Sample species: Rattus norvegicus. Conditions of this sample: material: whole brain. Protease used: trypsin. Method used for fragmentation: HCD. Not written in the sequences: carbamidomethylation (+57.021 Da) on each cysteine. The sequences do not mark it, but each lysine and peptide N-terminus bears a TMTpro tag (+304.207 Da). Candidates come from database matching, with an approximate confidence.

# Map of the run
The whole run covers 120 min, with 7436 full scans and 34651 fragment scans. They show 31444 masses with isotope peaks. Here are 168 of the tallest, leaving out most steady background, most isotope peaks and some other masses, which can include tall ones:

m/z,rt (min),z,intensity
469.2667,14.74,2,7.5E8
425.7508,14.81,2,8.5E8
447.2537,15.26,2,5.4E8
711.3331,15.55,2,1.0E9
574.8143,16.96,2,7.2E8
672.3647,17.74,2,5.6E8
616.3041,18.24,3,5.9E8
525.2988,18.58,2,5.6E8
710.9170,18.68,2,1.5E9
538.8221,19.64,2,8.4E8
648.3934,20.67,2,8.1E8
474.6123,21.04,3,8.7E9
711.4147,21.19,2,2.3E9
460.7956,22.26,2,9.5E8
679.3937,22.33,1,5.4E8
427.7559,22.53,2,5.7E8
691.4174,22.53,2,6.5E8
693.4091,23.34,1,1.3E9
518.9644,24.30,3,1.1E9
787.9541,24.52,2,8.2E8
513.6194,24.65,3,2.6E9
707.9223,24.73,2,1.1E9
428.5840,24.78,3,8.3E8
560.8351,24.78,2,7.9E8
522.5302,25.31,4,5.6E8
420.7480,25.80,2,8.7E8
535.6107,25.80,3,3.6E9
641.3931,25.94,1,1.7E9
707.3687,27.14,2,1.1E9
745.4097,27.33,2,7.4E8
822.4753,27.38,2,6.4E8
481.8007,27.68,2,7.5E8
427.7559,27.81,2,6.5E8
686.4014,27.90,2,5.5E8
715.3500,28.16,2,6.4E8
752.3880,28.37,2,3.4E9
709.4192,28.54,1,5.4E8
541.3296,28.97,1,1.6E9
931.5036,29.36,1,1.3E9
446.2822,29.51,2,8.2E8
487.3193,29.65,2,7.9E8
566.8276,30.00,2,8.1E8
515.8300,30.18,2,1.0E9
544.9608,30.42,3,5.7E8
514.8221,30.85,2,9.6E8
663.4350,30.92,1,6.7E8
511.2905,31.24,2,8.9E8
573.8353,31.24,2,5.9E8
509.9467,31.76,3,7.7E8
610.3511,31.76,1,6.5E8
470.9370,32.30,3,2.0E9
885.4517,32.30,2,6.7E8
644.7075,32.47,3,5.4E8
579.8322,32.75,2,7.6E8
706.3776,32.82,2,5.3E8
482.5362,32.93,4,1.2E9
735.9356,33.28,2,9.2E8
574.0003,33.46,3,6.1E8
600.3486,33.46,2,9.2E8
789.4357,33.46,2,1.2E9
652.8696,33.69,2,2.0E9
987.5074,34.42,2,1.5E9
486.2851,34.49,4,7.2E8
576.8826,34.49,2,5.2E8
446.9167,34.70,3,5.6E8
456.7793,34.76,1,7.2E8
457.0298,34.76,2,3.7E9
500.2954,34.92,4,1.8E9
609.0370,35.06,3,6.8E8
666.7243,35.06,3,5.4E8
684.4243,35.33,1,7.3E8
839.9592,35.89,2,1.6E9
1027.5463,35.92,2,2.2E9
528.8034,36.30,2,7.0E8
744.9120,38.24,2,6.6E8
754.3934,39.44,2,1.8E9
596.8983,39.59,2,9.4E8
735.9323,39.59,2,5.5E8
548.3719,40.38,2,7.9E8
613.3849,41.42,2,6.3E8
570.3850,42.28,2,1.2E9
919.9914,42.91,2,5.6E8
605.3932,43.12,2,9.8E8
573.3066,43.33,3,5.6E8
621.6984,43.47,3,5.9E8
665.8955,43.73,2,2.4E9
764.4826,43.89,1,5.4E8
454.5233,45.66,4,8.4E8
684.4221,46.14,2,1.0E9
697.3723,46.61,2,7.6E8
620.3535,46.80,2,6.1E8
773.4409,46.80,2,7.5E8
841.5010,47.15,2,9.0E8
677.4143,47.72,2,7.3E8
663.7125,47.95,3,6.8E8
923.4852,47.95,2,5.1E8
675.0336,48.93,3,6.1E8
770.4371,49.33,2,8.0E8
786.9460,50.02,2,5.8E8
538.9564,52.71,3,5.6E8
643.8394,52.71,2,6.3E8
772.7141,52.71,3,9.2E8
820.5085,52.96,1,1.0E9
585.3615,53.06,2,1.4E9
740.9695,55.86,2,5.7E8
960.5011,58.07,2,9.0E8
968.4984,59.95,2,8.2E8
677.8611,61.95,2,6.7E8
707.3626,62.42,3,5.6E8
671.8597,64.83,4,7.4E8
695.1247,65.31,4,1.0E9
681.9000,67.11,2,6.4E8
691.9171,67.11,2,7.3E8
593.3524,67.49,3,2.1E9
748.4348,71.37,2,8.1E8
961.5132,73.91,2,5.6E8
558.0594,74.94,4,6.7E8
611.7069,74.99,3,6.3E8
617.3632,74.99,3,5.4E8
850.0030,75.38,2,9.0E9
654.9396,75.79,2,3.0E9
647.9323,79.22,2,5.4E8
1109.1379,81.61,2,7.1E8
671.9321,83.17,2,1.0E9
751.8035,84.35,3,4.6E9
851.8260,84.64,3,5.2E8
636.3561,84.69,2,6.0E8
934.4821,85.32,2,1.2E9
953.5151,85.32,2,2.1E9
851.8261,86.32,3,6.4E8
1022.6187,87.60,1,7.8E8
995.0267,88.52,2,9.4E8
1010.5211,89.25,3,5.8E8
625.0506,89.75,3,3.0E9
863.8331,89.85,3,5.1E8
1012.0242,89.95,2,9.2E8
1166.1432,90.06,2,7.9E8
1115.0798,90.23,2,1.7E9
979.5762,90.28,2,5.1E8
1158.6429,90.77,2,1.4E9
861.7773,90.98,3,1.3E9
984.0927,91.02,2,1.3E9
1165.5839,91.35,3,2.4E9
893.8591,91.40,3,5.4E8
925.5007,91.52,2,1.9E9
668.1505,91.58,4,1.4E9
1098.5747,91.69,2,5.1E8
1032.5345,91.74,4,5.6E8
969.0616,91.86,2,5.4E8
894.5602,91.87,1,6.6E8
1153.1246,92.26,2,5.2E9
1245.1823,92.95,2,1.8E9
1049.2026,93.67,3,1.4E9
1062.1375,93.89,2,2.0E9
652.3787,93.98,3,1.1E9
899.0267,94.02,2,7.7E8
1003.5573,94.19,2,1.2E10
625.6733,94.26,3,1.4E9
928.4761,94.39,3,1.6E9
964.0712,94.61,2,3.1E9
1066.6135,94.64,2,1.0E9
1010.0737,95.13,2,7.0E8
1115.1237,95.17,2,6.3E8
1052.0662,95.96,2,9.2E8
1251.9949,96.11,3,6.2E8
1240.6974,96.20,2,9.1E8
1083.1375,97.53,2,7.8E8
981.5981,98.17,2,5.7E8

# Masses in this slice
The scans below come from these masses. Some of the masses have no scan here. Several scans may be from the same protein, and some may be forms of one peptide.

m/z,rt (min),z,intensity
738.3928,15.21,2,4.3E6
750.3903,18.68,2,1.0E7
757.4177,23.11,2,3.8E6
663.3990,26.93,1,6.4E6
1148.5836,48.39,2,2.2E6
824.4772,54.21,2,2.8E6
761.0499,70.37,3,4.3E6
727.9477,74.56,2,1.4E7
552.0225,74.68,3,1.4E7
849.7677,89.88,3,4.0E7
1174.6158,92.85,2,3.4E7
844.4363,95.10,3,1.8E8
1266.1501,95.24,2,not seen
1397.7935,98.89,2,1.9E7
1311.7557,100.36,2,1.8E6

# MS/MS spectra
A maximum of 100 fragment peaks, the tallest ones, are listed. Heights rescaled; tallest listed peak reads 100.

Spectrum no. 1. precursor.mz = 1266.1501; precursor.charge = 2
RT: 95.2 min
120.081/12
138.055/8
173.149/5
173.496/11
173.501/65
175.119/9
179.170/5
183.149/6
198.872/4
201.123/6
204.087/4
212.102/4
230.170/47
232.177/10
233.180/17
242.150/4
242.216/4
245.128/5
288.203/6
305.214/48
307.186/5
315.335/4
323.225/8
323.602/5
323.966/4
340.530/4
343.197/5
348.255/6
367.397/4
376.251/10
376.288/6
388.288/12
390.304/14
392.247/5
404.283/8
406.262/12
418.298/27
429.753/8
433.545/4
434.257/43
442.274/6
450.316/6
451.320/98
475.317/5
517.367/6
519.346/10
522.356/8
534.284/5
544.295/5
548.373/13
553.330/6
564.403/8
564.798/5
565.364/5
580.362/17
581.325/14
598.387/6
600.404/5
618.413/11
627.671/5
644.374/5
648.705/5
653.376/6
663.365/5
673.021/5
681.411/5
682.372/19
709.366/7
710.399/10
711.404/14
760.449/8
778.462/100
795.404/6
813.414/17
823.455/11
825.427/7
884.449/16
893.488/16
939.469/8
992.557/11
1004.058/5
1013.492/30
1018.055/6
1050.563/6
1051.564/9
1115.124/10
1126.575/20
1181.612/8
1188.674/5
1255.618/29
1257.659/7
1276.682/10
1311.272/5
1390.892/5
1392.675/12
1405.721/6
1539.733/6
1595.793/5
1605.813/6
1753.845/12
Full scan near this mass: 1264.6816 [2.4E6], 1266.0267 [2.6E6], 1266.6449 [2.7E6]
Ions assigned:
451.320  y1
580.362  y2
681.411  y3
778.462  y4
893.488  y5
992.557  y6
1276.682  y8
1405.721  y9
434.257  b1
581.325  b2
682.372  b3
813.414  b4
884.449  b5
1013.492  b6
1126.575  b7
1255.618  b8
1392.675  b9
1539.733  b10
1753.845  b12
760.449  y4-H2O
795.404  b4-H2O
406.262  a1
553.330  a2
120.081  imm(F)
305.214  whole tag
Proposed sequence: EFTMAEIEHFVDPTEK, probability 99%
Source protein: Glycine--tRNA ligase (Gars1, Q5I0G4)

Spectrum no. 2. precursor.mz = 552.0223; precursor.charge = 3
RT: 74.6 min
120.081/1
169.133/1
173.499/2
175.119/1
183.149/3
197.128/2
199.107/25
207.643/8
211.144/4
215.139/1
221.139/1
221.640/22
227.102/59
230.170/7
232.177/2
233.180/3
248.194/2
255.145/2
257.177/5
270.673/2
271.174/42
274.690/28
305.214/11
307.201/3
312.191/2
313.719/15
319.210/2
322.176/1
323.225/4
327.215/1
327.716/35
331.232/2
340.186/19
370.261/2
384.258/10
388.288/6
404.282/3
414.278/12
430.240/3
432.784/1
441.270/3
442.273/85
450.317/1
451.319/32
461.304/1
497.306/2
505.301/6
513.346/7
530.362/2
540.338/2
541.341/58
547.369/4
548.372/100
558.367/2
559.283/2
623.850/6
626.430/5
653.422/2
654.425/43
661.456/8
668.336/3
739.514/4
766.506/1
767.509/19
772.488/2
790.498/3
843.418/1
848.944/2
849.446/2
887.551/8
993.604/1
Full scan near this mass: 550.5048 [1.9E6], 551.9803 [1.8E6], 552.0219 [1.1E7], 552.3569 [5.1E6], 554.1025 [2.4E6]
Ions assigned:
451.319  y1
548.372  y2
274.690  y2²⁺
661.456  y3
331.232  y3²⁺
790.498  y4
887.551  y5
442.273  b1
221.640  b1²⁺
541.341  b2
271.174  b2²⁺
654.425  b3
327.716  b3²⁺
767.509  b4
384.258  b4²⁺
432.784  b5²⁺
993.604  b6
497.306  b6²⁺
530.362  y2-H2O
772.488  y4-H2O
414.278  a1
513.346  a2
626.430  a3
739.514  a4
183.149  int(LP-CO)
199.107  int(PE-CO)
211.144  int(LP)
227.102  int(PE)
322.176  int(LPE-H2O)
340.186  int(LPE)
305.214  whole tag
Proposed sequence: HVLLPELPK, probability 99%
Source protein: Chromosome alignment-maintaining phosphoprotein 1 (Champ1, A6IWF8)

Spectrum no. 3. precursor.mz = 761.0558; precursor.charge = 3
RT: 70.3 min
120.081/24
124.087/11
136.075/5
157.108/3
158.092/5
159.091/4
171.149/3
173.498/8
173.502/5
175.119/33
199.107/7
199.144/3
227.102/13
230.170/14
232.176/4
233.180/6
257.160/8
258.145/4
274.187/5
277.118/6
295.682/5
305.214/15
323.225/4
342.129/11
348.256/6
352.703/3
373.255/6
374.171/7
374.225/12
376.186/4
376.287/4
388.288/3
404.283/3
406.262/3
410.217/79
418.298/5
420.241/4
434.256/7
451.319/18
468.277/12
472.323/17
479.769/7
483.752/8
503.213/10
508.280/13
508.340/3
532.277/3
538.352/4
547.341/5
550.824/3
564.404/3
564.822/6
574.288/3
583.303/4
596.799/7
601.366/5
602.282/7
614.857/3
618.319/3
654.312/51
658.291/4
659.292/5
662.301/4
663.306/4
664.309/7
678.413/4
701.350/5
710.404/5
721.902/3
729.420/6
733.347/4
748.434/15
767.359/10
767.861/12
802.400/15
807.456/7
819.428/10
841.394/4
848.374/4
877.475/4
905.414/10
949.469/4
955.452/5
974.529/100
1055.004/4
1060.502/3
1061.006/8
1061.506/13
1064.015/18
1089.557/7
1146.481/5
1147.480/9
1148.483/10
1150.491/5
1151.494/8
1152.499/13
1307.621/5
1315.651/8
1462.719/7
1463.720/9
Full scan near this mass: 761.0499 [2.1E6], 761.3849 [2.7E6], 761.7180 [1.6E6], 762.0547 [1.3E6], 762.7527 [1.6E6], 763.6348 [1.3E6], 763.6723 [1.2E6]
Ions assigned:
175.119  y1
274.187  y2
373.255  y3
472.323  y4
601.366  y5
748.434  y6
877.475  y7
974.529  y8
1089.557  y9
1315.651  y11
1462.719  y12
434.256  b1
295.682  b2²⁺
352.703  b3²⁺
819.428  b4
410.217  b4²⁺
483.752  b5²⁺
532.277  b6²⁺
596.799  b7²⁺
1307.621  b8
654.312  b8²⁺
767.359  b10²⁺
905.414  b12²⁺
157.108  y1-H2O
158.092  y1-NH3
257.160  y2-NH3
802.400  b4-NH3
949.469  b5-NH3
406.262  a1
171.149  int(VV-CO)
199.107  int(PE-CO)
199.144  int(VV)
227.102  int(PE)
277.118  int(EF)
342.129  int(PED)
374.171  int(FPE)
376.186  int(FEV)
503.213  int(PEFE)
602.282  int(PEFEV)
701.350  int(PEFEVV)
120.081  imm(F)
305.214  whole tag
767.861  b10²⁺ 13C
1463.720  y12 13C
Proposed sequence: ERNDFPEDPEFEVVVR, probability 90%
Source protein: Phosphatidylinositol 4-kinase type 2-alpha (Pi4k2a, Q99M64)

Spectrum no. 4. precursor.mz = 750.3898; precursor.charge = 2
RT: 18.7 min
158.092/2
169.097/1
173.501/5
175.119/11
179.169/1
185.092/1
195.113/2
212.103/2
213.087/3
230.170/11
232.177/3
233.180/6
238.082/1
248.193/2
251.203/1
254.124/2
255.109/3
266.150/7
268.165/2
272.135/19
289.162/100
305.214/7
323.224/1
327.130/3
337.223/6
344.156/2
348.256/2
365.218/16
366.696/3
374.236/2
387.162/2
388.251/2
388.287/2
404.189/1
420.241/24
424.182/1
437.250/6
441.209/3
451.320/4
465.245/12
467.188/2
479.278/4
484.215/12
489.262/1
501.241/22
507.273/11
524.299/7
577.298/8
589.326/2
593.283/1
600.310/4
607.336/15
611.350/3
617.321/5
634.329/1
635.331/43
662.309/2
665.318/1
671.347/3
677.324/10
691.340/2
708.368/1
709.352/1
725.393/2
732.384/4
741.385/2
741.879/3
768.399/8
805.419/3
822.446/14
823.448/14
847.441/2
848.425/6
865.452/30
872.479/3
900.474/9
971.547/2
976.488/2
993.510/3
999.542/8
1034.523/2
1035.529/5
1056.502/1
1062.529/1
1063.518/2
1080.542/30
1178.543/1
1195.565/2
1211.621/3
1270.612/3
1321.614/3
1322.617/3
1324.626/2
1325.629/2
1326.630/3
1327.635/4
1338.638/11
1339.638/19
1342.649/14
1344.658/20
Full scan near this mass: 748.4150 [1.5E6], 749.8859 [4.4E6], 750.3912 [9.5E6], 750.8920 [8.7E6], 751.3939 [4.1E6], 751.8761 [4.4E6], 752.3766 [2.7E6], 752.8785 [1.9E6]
Ions assigned:
175.119  y1
289.162  y2
404.189  y3
501.241  y4
600.310  y5
671.347  y6
768.399  y7
865.452  y8
993.510  y9
1080.542  y10
420.241  b1
507.273  b2
635.331  b3
732.384  b4
900.474  b6
999.542  b7
1211.621  b9
158.092  y1-NH3
272.135  y2-NH3
387.162  y3-NH3
484.215  y4-NH3
847.441  y8-H2O
848.425  y8-NH3
976.488  y9-NH3
1062.529  y10-H2O
1063.518  y10-NH3
489.262  b2-H2O
617.321  b3-H2O
479.278  a2
607.336  a3
872.479  a6
971.547  a7
741.385  p-H2O²⁺
741.879  p-NH3²⁺
169.097  int(PA)
185.092  int(PD-CO)
195.113  int(PP)
213.087  int(PD)
266.150  int(PPA)
268.165  int(PAV)
327.130  int(PDN)
365.218  int(PPAV)
577.298  int(PPAVPD)
305.214  whole tag
Proposed sequence: DSQPPAVPDNR, probability 99%
Source protein: Pericentriolar material 1 (Pcm1, A0A8I5ZUW5)

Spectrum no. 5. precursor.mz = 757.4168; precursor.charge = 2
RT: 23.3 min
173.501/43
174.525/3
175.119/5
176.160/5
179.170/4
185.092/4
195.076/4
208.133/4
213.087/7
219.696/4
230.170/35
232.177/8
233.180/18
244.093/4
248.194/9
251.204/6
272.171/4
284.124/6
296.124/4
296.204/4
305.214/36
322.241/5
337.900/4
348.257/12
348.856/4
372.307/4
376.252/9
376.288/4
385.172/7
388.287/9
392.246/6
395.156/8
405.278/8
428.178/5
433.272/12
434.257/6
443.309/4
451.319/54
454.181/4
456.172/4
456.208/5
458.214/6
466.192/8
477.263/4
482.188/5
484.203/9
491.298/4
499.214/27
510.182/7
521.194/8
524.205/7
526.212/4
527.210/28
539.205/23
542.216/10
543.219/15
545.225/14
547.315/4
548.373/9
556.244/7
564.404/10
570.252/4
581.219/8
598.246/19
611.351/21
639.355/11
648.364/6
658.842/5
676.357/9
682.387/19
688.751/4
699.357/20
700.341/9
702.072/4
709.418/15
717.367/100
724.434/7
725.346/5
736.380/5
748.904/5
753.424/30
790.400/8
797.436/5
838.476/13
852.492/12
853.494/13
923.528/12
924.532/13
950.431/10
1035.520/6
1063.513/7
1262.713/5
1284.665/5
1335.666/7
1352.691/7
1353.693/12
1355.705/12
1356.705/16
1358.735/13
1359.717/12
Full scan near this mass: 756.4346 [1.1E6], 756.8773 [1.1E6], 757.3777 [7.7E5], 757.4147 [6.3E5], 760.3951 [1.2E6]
Ions assigned:
451.319  y1
564.404  y2
724.434  y3
838.476  y4
433.272  b1
547.315  b2
676.357  b3
790.400  b4
950.431  b5
1063.513  b6
405.278  a1
648.364  a3
1035.520  a6
748.904  p-NH3²⁺
305.214  whole tag
Proposed sequence: QNENCLK, probability 90%
Source protein: Anoctamin (Ano3, F1M0A0)

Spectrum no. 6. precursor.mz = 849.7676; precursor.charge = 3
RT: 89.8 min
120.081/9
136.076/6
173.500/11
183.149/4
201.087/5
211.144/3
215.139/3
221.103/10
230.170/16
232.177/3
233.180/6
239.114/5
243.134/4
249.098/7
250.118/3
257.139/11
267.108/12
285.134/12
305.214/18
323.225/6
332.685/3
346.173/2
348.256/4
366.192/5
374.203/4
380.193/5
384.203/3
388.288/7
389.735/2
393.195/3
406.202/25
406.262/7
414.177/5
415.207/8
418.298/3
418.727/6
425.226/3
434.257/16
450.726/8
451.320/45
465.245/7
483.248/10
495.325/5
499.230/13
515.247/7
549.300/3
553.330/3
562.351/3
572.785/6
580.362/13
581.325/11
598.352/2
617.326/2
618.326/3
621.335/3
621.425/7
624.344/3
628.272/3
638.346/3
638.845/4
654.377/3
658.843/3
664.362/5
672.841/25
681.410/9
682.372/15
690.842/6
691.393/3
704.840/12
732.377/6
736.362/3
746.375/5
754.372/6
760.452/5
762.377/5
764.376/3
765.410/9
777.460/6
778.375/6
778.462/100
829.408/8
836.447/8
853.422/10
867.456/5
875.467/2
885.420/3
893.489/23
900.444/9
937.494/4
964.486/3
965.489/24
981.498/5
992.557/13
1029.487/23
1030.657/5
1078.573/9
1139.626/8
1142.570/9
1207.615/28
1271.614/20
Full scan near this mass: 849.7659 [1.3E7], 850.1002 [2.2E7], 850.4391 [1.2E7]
Relative to scan 1, the neutral mass is about 16.00 Da heavier. The peaks in common include scan 1's b2, b3, y1, y2, y3, y4, y5 and y6. Moved by the same mass: scan 1's b4 to 829.408, b5 to 900.444, b6 to 1029.487, b7 to 1142.570, b8 to 1271.614.
Ions assigned:
451.320  y1
580.362  y2
681.410  y3
778.462  y4
389.735  y4²⁺
893.489  y5
992.557  y6
1139.626  y7
638.845  y8²⁺
434.257  b1
581.325  b2
682.372  b3
829.408  b4
900.444  b5
1029.487  b6
1142.570  b7
1271.614  b8
704.840  b9²⁺
778.375  b10²⁺
885.420  b12²⁺
562.351  y2-H2O
760.452  y4-H2O
664.362  b3-H2O
765.410  b4-CH4SO
836.447  b5-CH4SO
965.489  b6-CH4SO
1078.573  b7-CH4SO
1207.615  b8-CH4SO
406.262  a1
553.330  a2
654.377  a3
201.087  int(AE)
215.139  int(EI-CO)
239.114  int(EH-CO)
243.134  int(EI)
249.098  int(EH-H2O)
257.139  int(HF-CO)
267.108  int(EH)
285.134  int(HF)
380.193  int(IEH)
384.203  int(HFV)
414.177  int(EHF)
499.230  int(HFVD)
120.081  imm(F)
305.214  whole tag
Proposed sequence: EFTM(ox)AEIEHFVDPTEK, probability 99%
Source protein: Glycine--tRNA ligase (Gars1, Q5I0G4)

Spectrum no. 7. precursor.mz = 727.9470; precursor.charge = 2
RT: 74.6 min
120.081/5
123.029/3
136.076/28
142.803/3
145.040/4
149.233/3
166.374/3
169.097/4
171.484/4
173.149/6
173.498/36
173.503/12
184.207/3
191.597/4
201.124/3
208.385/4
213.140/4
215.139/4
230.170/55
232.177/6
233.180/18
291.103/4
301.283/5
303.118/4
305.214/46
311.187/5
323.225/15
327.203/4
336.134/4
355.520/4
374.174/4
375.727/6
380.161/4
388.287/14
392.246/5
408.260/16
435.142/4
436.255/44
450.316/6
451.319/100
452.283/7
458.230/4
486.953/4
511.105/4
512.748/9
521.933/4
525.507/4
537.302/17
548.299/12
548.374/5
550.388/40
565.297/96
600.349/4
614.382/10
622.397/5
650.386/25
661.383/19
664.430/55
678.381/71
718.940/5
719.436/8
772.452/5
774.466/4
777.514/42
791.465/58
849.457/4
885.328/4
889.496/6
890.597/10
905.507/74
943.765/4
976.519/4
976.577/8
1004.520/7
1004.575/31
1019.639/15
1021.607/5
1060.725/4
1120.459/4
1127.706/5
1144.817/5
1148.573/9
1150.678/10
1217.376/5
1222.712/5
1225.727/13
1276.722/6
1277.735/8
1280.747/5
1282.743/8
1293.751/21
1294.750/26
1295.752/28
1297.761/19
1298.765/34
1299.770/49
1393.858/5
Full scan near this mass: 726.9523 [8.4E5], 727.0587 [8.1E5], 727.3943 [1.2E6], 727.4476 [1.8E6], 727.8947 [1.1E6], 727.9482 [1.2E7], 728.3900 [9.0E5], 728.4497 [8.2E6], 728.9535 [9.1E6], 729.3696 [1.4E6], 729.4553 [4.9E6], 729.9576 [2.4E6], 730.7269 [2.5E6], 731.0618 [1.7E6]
Ions assigned:
451.319  y1
550.388  y2
664.430  y3
777.514  y4
890.597  y5
1019.639  y6
436.255  b1
565.297  b2
678.381  b3
791.465  b4
905.507  b5
1004.575  b6
408.260  a1
537.302  a2
650.386  a3
976.577  a6
718.940  p-H2O²⁺
719.436  p-NH3²⁺
327.203  int(LNV)
305.214  whole tag
Proposed sequence: MEILNVK, probability 99%
Source protein: Protein IMPACT (Impact, Q5GFD9)

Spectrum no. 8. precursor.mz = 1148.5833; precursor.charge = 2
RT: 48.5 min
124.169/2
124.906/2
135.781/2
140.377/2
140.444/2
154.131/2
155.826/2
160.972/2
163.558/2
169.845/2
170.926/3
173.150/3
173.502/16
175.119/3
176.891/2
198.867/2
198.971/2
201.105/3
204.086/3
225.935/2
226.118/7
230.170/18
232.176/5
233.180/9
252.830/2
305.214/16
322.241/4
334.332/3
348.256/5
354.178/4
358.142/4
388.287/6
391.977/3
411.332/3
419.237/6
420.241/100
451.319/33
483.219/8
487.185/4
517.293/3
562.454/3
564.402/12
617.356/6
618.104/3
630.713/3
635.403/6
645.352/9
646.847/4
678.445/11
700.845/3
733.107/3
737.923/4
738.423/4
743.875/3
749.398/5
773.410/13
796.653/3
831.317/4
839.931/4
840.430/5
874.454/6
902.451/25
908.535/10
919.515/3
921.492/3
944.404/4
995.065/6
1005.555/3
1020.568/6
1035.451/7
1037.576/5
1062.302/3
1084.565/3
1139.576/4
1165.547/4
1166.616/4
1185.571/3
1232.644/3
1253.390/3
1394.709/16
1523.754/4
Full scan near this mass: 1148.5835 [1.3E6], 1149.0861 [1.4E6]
Ions assigned:
451.319  y1
564.402  y2
678.445  y3
908.535  y5
1037.576  y6
1166.616  y7
1394.709  y9
1523.754  y10
420.241  b1
517.293  b2
645.352  b3
773.410  b4
902.451  b5
617.356  a3
874.454  a5
1139.576  p-H2O²⁺
226.118  int(PQ)
354.178  int(PQQ)
358.142  int(EPM)
483.219  int(PQQE)
487.185  int(EPME)
305.214  whole tag
Proposed sequence: DPQQEPMEETENLK, probability 99%
Source protein: Pericentriolar material 1 (Pcm1, A0A8I5ZUW5)

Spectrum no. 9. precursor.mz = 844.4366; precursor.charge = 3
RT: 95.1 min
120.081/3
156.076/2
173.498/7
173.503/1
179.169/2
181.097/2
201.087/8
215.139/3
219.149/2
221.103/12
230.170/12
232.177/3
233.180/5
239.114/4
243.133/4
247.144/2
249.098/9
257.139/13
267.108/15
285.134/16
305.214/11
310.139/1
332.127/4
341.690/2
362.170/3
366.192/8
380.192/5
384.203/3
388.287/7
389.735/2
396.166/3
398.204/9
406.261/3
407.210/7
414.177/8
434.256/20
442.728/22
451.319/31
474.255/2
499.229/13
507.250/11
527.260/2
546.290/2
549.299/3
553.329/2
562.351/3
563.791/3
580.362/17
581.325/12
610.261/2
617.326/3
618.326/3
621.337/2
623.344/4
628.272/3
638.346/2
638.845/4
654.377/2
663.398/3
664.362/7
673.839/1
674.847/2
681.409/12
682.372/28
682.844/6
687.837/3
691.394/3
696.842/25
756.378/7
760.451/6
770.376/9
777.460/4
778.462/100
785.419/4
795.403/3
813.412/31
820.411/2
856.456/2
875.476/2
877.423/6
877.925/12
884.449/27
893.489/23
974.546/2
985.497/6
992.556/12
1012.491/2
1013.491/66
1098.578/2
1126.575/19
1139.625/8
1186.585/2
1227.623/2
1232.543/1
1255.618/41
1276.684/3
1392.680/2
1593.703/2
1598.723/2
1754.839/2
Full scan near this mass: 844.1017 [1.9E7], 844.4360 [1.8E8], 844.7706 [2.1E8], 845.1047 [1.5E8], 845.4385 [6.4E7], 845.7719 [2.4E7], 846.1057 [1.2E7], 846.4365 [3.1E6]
The same neutral mass as scan 1, in a different charge state and at about the same time. The peaks in common include scan 1's b9, y1, y2, y3, y4, y5, y6 and y8.
Ions assigned:
451.319  y1
580.362  y2
681.409  y3
778.462  y4
389.735  y4²⁺
893.489  y5
992.556  y6
1139.625  y7
1276.684  y8
638.845  y8²⁺
434.256  b1
581.325  b2
682.372  b3
813.412  b4
884.449  b5
1013.491  b6
1126.575  b7
1255.618  b8
1392.680  b9
696.842  b9²⁺
770.376  b10²⁺
877.423  b12²⁺
562.351  y2-H2O
663.398  y3-H2O
760.451  y4-H2O
875.476  y5-H2O
974.546  y6-H2O
664.362  b3-H2O
795.403  b4-H2O
687.837  b9-H2O²⁺
406.261  a1
553.329  a2
654.377  a3
785.419  a4
856.456  a5
985.497  a6
1098.578  a7
1227.623  a8
201.087  int(AE)
215.139  int(EI-CO)
219.149  int(FV-CO)
239.114  int(EH-CO)
243.133  int(EI)
247.144  int(FV)
249.098  int(EH-H2O)
257.139  int(HF-CO)
267.108  int(EH)
285.134  int(HF)
332.127  int(MAE)
362.170  int(FVD)
380.192  int(IEH)
384.203  int(HFV)
396.166  int(EHF-H2O)
414.177  int(EHF)
499.229  int(HFVD)
527.260  int(IEHF)
120.081  imm(F)
305.214  whole tag
877.925  b12²⁺ 13C
Proposed sequence: EFTMAEIEHFVDPTEK, probability 99%
Source protein: Glycine--tRNA ligase (Gars1, Q5I0G4)

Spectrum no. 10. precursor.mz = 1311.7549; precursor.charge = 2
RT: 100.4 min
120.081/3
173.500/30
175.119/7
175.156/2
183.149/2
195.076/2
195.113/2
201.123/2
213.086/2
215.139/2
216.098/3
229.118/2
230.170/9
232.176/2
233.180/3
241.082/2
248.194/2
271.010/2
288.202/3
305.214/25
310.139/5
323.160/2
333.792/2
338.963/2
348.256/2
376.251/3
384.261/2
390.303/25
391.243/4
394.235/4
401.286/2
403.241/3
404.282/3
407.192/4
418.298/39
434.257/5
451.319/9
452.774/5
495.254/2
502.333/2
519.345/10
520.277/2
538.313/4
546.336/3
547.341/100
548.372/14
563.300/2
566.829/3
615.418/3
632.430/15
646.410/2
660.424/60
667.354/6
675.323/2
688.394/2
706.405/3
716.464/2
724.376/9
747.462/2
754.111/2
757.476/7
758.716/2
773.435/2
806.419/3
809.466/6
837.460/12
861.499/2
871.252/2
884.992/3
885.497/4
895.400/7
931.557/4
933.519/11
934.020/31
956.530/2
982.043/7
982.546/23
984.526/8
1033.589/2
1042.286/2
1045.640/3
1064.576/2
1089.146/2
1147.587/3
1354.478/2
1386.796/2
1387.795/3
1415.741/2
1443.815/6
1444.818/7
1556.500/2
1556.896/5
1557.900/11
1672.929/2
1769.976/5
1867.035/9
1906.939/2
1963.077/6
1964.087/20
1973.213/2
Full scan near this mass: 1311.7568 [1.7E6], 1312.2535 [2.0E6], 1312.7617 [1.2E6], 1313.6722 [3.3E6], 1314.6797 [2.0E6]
Ions assigned:
175.119  y1
288.202  y2
401.286  y3
502.333  y4
615.418  y5
716.464  y6
931.557  y8
1386.796  y13
1443.815  y14
1556.896  y15
884.992  y17²⁺
933.519  y18²⁺
1963.077  y19
982.043  y19²⁺
418.298  b1
547.341  b2
660.424  b3
757.476  b4
384.261  y3-NH3
390.303  a1
519.345  a2
632.430  a3
195.113  int(PP)
201.123  int(LS)
213.086  int(PD)
215.139  int(TL)
216.098  int(SQ)
229.118  int(DL)
310.139  int(PPD)
407.192  int(PPPD)
520.277  int(PPPDL)
305.214  whole tag
885.497  y17²⁺ 13C
1387.795  y13 13C
1444.818  y14 13C
Proposed sequence: IELPPPDLGPSSALSQTLTLLR, probability 99%
Source protein: Conserved oligomeric Golgi complex subunit 6 (Cog6, Q68FP9)

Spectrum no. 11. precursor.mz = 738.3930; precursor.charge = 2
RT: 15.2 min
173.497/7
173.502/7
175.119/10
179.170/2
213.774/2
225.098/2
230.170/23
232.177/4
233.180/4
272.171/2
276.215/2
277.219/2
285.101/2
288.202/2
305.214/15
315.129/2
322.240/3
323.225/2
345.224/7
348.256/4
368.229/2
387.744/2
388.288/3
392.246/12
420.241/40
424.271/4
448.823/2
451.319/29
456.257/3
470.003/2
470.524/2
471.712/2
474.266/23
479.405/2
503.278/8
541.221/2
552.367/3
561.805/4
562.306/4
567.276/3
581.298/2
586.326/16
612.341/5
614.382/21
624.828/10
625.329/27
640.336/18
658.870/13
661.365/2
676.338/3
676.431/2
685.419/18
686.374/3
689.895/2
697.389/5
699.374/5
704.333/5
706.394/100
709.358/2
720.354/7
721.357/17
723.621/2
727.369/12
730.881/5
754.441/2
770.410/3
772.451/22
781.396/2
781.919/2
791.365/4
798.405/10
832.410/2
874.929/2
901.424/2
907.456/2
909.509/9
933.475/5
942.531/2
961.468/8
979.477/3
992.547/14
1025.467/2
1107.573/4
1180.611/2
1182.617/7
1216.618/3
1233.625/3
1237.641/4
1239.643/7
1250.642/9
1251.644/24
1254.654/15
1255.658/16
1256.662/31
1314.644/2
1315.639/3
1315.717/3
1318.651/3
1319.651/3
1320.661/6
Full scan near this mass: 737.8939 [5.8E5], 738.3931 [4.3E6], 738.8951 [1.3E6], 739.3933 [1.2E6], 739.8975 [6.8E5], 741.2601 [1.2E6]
Ions assigned:
451.319  y1
614.382  y2
685.419  y3
772.451  y4
909.509  y5
420.241  b1
567.276  b2
704.333  b3
791.365  b4
1025.467  b6
754.441  y4-H2O
992.547  y6-CH4SO
503.278  b2-CH4SO
640.336  b3-CH4SO
727.369  b4-CH4SO
798.405  b5-CH4SO
961.468  b6-CH4SO
392.246  a1
676.338  a3
706.394  p-CH4SO²⁺
305.214  whole tag
Proposed sequence: DM(ox)HSAYK, probability 99%
Source protein: U1 small nuclear ribonucleoprotein 70 kDa (Snrnp70, F7FIU1)

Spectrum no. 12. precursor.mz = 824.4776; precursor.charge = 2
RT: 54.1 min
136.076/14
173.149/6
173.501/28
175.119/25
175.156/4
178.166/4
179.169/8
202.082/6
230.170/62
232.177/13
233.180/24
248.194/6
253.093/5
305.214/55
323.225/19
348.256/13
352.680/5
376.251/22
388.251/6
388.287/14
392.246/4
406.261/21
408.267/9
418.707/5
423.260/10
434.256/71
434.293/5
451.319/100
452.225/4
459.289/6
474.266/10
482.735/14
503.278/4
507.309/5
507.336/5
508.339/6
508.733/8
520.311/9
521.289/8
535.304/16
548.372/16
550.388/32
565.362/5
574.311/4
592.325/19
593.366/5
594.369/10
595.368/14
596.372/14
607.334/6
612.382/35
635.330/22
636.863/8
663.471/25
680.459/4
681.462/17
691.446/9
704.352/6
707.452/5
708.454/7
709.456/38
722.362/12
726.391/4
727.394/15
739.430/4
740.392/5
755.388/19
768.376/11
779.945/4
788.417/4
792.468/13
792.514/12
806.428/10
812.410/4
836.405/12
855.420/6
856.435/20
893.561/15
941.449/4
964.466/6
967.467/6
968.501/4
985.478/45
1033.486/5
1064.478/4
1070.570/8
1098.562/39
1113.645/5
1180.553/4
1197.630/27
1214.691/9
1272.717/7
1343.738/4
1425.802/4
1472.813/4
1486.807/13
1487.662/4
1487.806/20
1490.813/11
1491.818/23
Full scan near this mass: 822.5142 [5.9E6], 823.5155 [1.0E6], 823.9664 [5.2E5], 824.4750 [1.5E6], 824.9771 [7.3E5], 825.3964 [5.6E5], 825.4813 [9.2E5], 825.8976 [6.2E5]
Ions assigned:
451.319  y1
550.388  y2
663.471  y3
792.514  y4
893.561  y5
1113.645  y7
1214.691  y8
434.256  b1
535.304  b2
592.325  b3
755.388  b4
856.435  b5
985.478  b6
1098.562  b7
1197.630  b8
434.293  y1-NH3
388.251  y4-NH3²⁺
574.311  b3-H2O
967.467  b6-H2O
406.261  a1
507.309  a2
727.394  a4
1070.570  a7
136.076  imm(Y)
305.214  whole tag
Proposed sequence: ETGYTELVK, probability 99%
Source protein: Aspartate-beta-hydroxylase (Asph, A0ABK0M848)

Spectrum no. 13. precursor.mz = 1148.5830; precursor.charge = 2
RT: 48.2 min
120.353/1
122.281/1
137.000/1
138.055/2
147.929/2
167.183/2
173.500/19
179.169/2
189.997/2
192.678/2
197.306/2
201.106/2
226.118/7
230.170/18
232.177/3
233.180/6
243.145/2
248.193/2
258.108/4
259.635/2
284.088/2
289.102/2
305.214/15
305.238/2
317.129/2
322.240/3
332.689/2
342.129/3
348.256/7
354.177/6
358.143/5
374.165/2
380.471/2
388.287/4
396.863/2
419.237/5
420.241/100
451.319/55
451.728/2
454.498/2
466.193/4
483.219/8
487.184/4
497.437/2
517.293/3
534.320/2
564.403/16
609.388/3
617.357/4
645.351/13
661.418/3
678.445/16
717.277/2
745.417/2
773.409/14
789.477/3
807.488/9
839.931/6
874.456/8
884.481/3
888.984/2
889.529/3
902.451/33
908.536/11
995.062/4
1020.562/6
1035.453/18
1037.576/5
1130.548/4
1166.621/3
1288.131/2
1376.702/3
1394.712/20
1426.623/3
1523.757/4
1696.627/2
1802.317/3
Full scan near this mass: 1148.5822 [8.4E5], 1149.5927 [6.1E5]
The same precursor as scan 8 and at about the same time. Shared peaks include that scan's y1, y2, y3, y5, y6, y7, y9 and y10.
Ions assigned:
451.319  y1
564.403  y2
678.445  y3
807.488  y4
908.536  y5
1037.576  y6
1166.621  y7
1394.712  y9
1523.757  y10
420.241  b1
517.293  b2
645.351  b3
773.409  b4
902.451  b5
1130.548  b7
661.418  y3-NH3
789.477  y4-H2O
1376.702  y9-H2O
617.357  a3
745.417  a4
874.456  a5
226.118  int(PQ)
258.108  int(QE)
354.177  int(PQQ)
358.143  int(EPM)
483.219  int(PQQE)
487.184  int(EPME)
717.277  int(PMEETE)
305.214  whole tag
Proposed sequence: DPQQEPMEETENLK, probability 99%
Source protein: Pericentriolar material 1 (Pcm1, A0A8I5ZUW5)

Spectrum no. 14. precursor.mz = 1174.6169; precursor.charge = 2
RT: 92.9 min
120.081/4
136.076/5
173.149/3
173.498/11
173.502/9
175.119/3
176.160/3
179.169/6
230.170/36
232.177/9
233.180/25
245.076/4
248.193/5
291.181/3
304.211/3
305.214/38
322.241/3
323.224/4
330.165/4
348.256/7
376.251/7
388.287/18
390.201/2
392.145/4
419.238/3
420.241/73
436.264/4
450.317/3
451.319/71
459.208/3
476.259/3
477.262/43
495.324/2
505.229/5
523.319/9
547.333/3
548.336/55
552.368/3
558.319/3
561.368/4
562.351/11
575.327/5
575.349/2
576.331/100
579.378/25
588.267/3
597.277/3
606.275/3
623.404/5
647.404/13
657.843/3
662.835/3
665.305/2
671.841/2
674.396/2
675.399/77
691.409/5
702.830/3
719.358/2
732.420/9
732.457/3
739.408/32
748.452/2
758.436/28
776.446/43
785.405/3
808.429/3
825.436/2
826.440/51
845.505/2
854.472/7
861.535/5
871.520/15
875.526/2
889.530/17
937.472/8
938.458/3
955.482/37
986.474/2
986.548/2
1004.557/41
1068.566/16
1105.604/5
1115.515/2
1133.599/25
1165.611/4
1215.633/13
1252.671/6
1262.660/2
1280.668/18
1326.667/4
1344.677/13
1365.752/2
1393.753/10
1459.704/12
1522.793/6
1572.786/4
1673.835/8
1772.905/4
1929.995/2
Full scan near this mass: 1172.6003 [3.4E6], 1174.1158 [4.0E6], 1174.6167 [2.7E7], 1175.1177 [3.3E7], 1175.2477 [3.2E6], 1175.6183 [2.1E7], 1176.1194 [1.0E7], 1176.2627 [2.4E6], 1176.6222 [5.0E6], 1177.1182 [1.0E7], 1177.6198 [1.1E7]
Ions assigned:
451.319  y1
579.378  y2
739.408  y3
826.440  y4
955.482  y5
1068.566  y6
1215.633  y7
1344.677  y8
1459.704  y9
1572.786  y10
1673.835  y11
1772.905  y12
420.241  b1
477.262  b2
576.331  b3
675.399  b4
776.446  b5
889.530  b6
1004.557  b7
1133.599  b8
1280.668  b9
1393.753  b10
1522.793  b11
561.368  y2-H2O
562.351  y2-NH3
808.429  y4-H2O
937.472  y5-H2O
938.458  y5-NH3
1326.667  y8-H2O
558.319  b3-H2O
758.436  b5-H2O
871.520  b6-H2O
986.548  b7-H2O
1262.660  b9-H2O
548.336  a3
647.404  a4
748.452  a5
861.535  a6
1105.604  a8
1252.671  a9
1365.752  a10
1165.611  p-H2O²⁺
245.076  int(DE)
330.165  int(TID)
390.201  int(EFI)
392.145  int(DEF)
459.208  int(TIDE)
505.229  int(IDEF)
120.081  imm(F)
305.214  whole tag
Proposed sequence: DGVVTIDEFIESCQK, probability 99%
Source protein: Kv channel-interacting protein 4 (Kcnip4, Q99MG9)

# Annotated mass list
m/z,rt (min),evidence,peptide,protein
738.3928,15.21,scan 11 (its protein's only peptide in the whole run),DM(ox)HSAYK,Snrnp70 (rests on one peptide)
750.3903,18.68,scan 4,DSQPPAVPDNR,Pcm1
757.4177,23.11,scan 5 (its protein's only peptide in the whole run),QNENCLK,Ano3 (rests on one peptide)
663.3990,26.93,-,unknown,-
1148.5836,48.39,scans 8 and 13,DPQQEPMEETENLK,Pcm1
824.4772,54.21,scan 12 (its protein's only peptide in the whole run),ETGYTELVK,Asph (rests on one peptide)
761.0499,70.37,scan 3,ERNDFPEDPEFEVVVR,Pi4k2a
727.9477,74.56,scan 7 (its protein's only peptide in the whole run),MEILNVK,Impact (rests on one peptide)
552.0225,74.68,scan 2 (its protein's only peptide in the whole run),HVLLPELPK,Champ1 (rests on one peptide)
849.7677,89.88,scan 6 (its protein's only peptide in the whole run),EFTM(ox)AEIEHFVDPTEK,Gars1 (rests on one peptide)
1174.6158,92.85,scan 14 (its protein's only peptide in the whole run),DGVVTIDEFIESCQK,Kcnip4 (rests on one peptide)
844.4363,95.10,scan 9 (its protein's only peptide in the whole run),EFTMAEIEHFVDPTEK,Gars1 (rests on one peptide)
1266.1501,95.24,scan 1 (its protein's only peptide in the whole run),EFTMAEIEHFVDPTEK,Gars1 (rests on one peptide)
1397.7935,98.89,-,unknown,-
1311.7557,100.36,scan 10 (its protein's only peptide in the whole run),IELPPPDLGPSSALSQTLTLLR,Cog6 (rests on one peptide)

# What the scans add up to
- Scans 4, 8 and 13: 2 peptides of Pericentriolar material 1 (Pcm1, A0A8I5ZUW5). These scans cover residues 366-379 and 457-467 of its 2128 residues.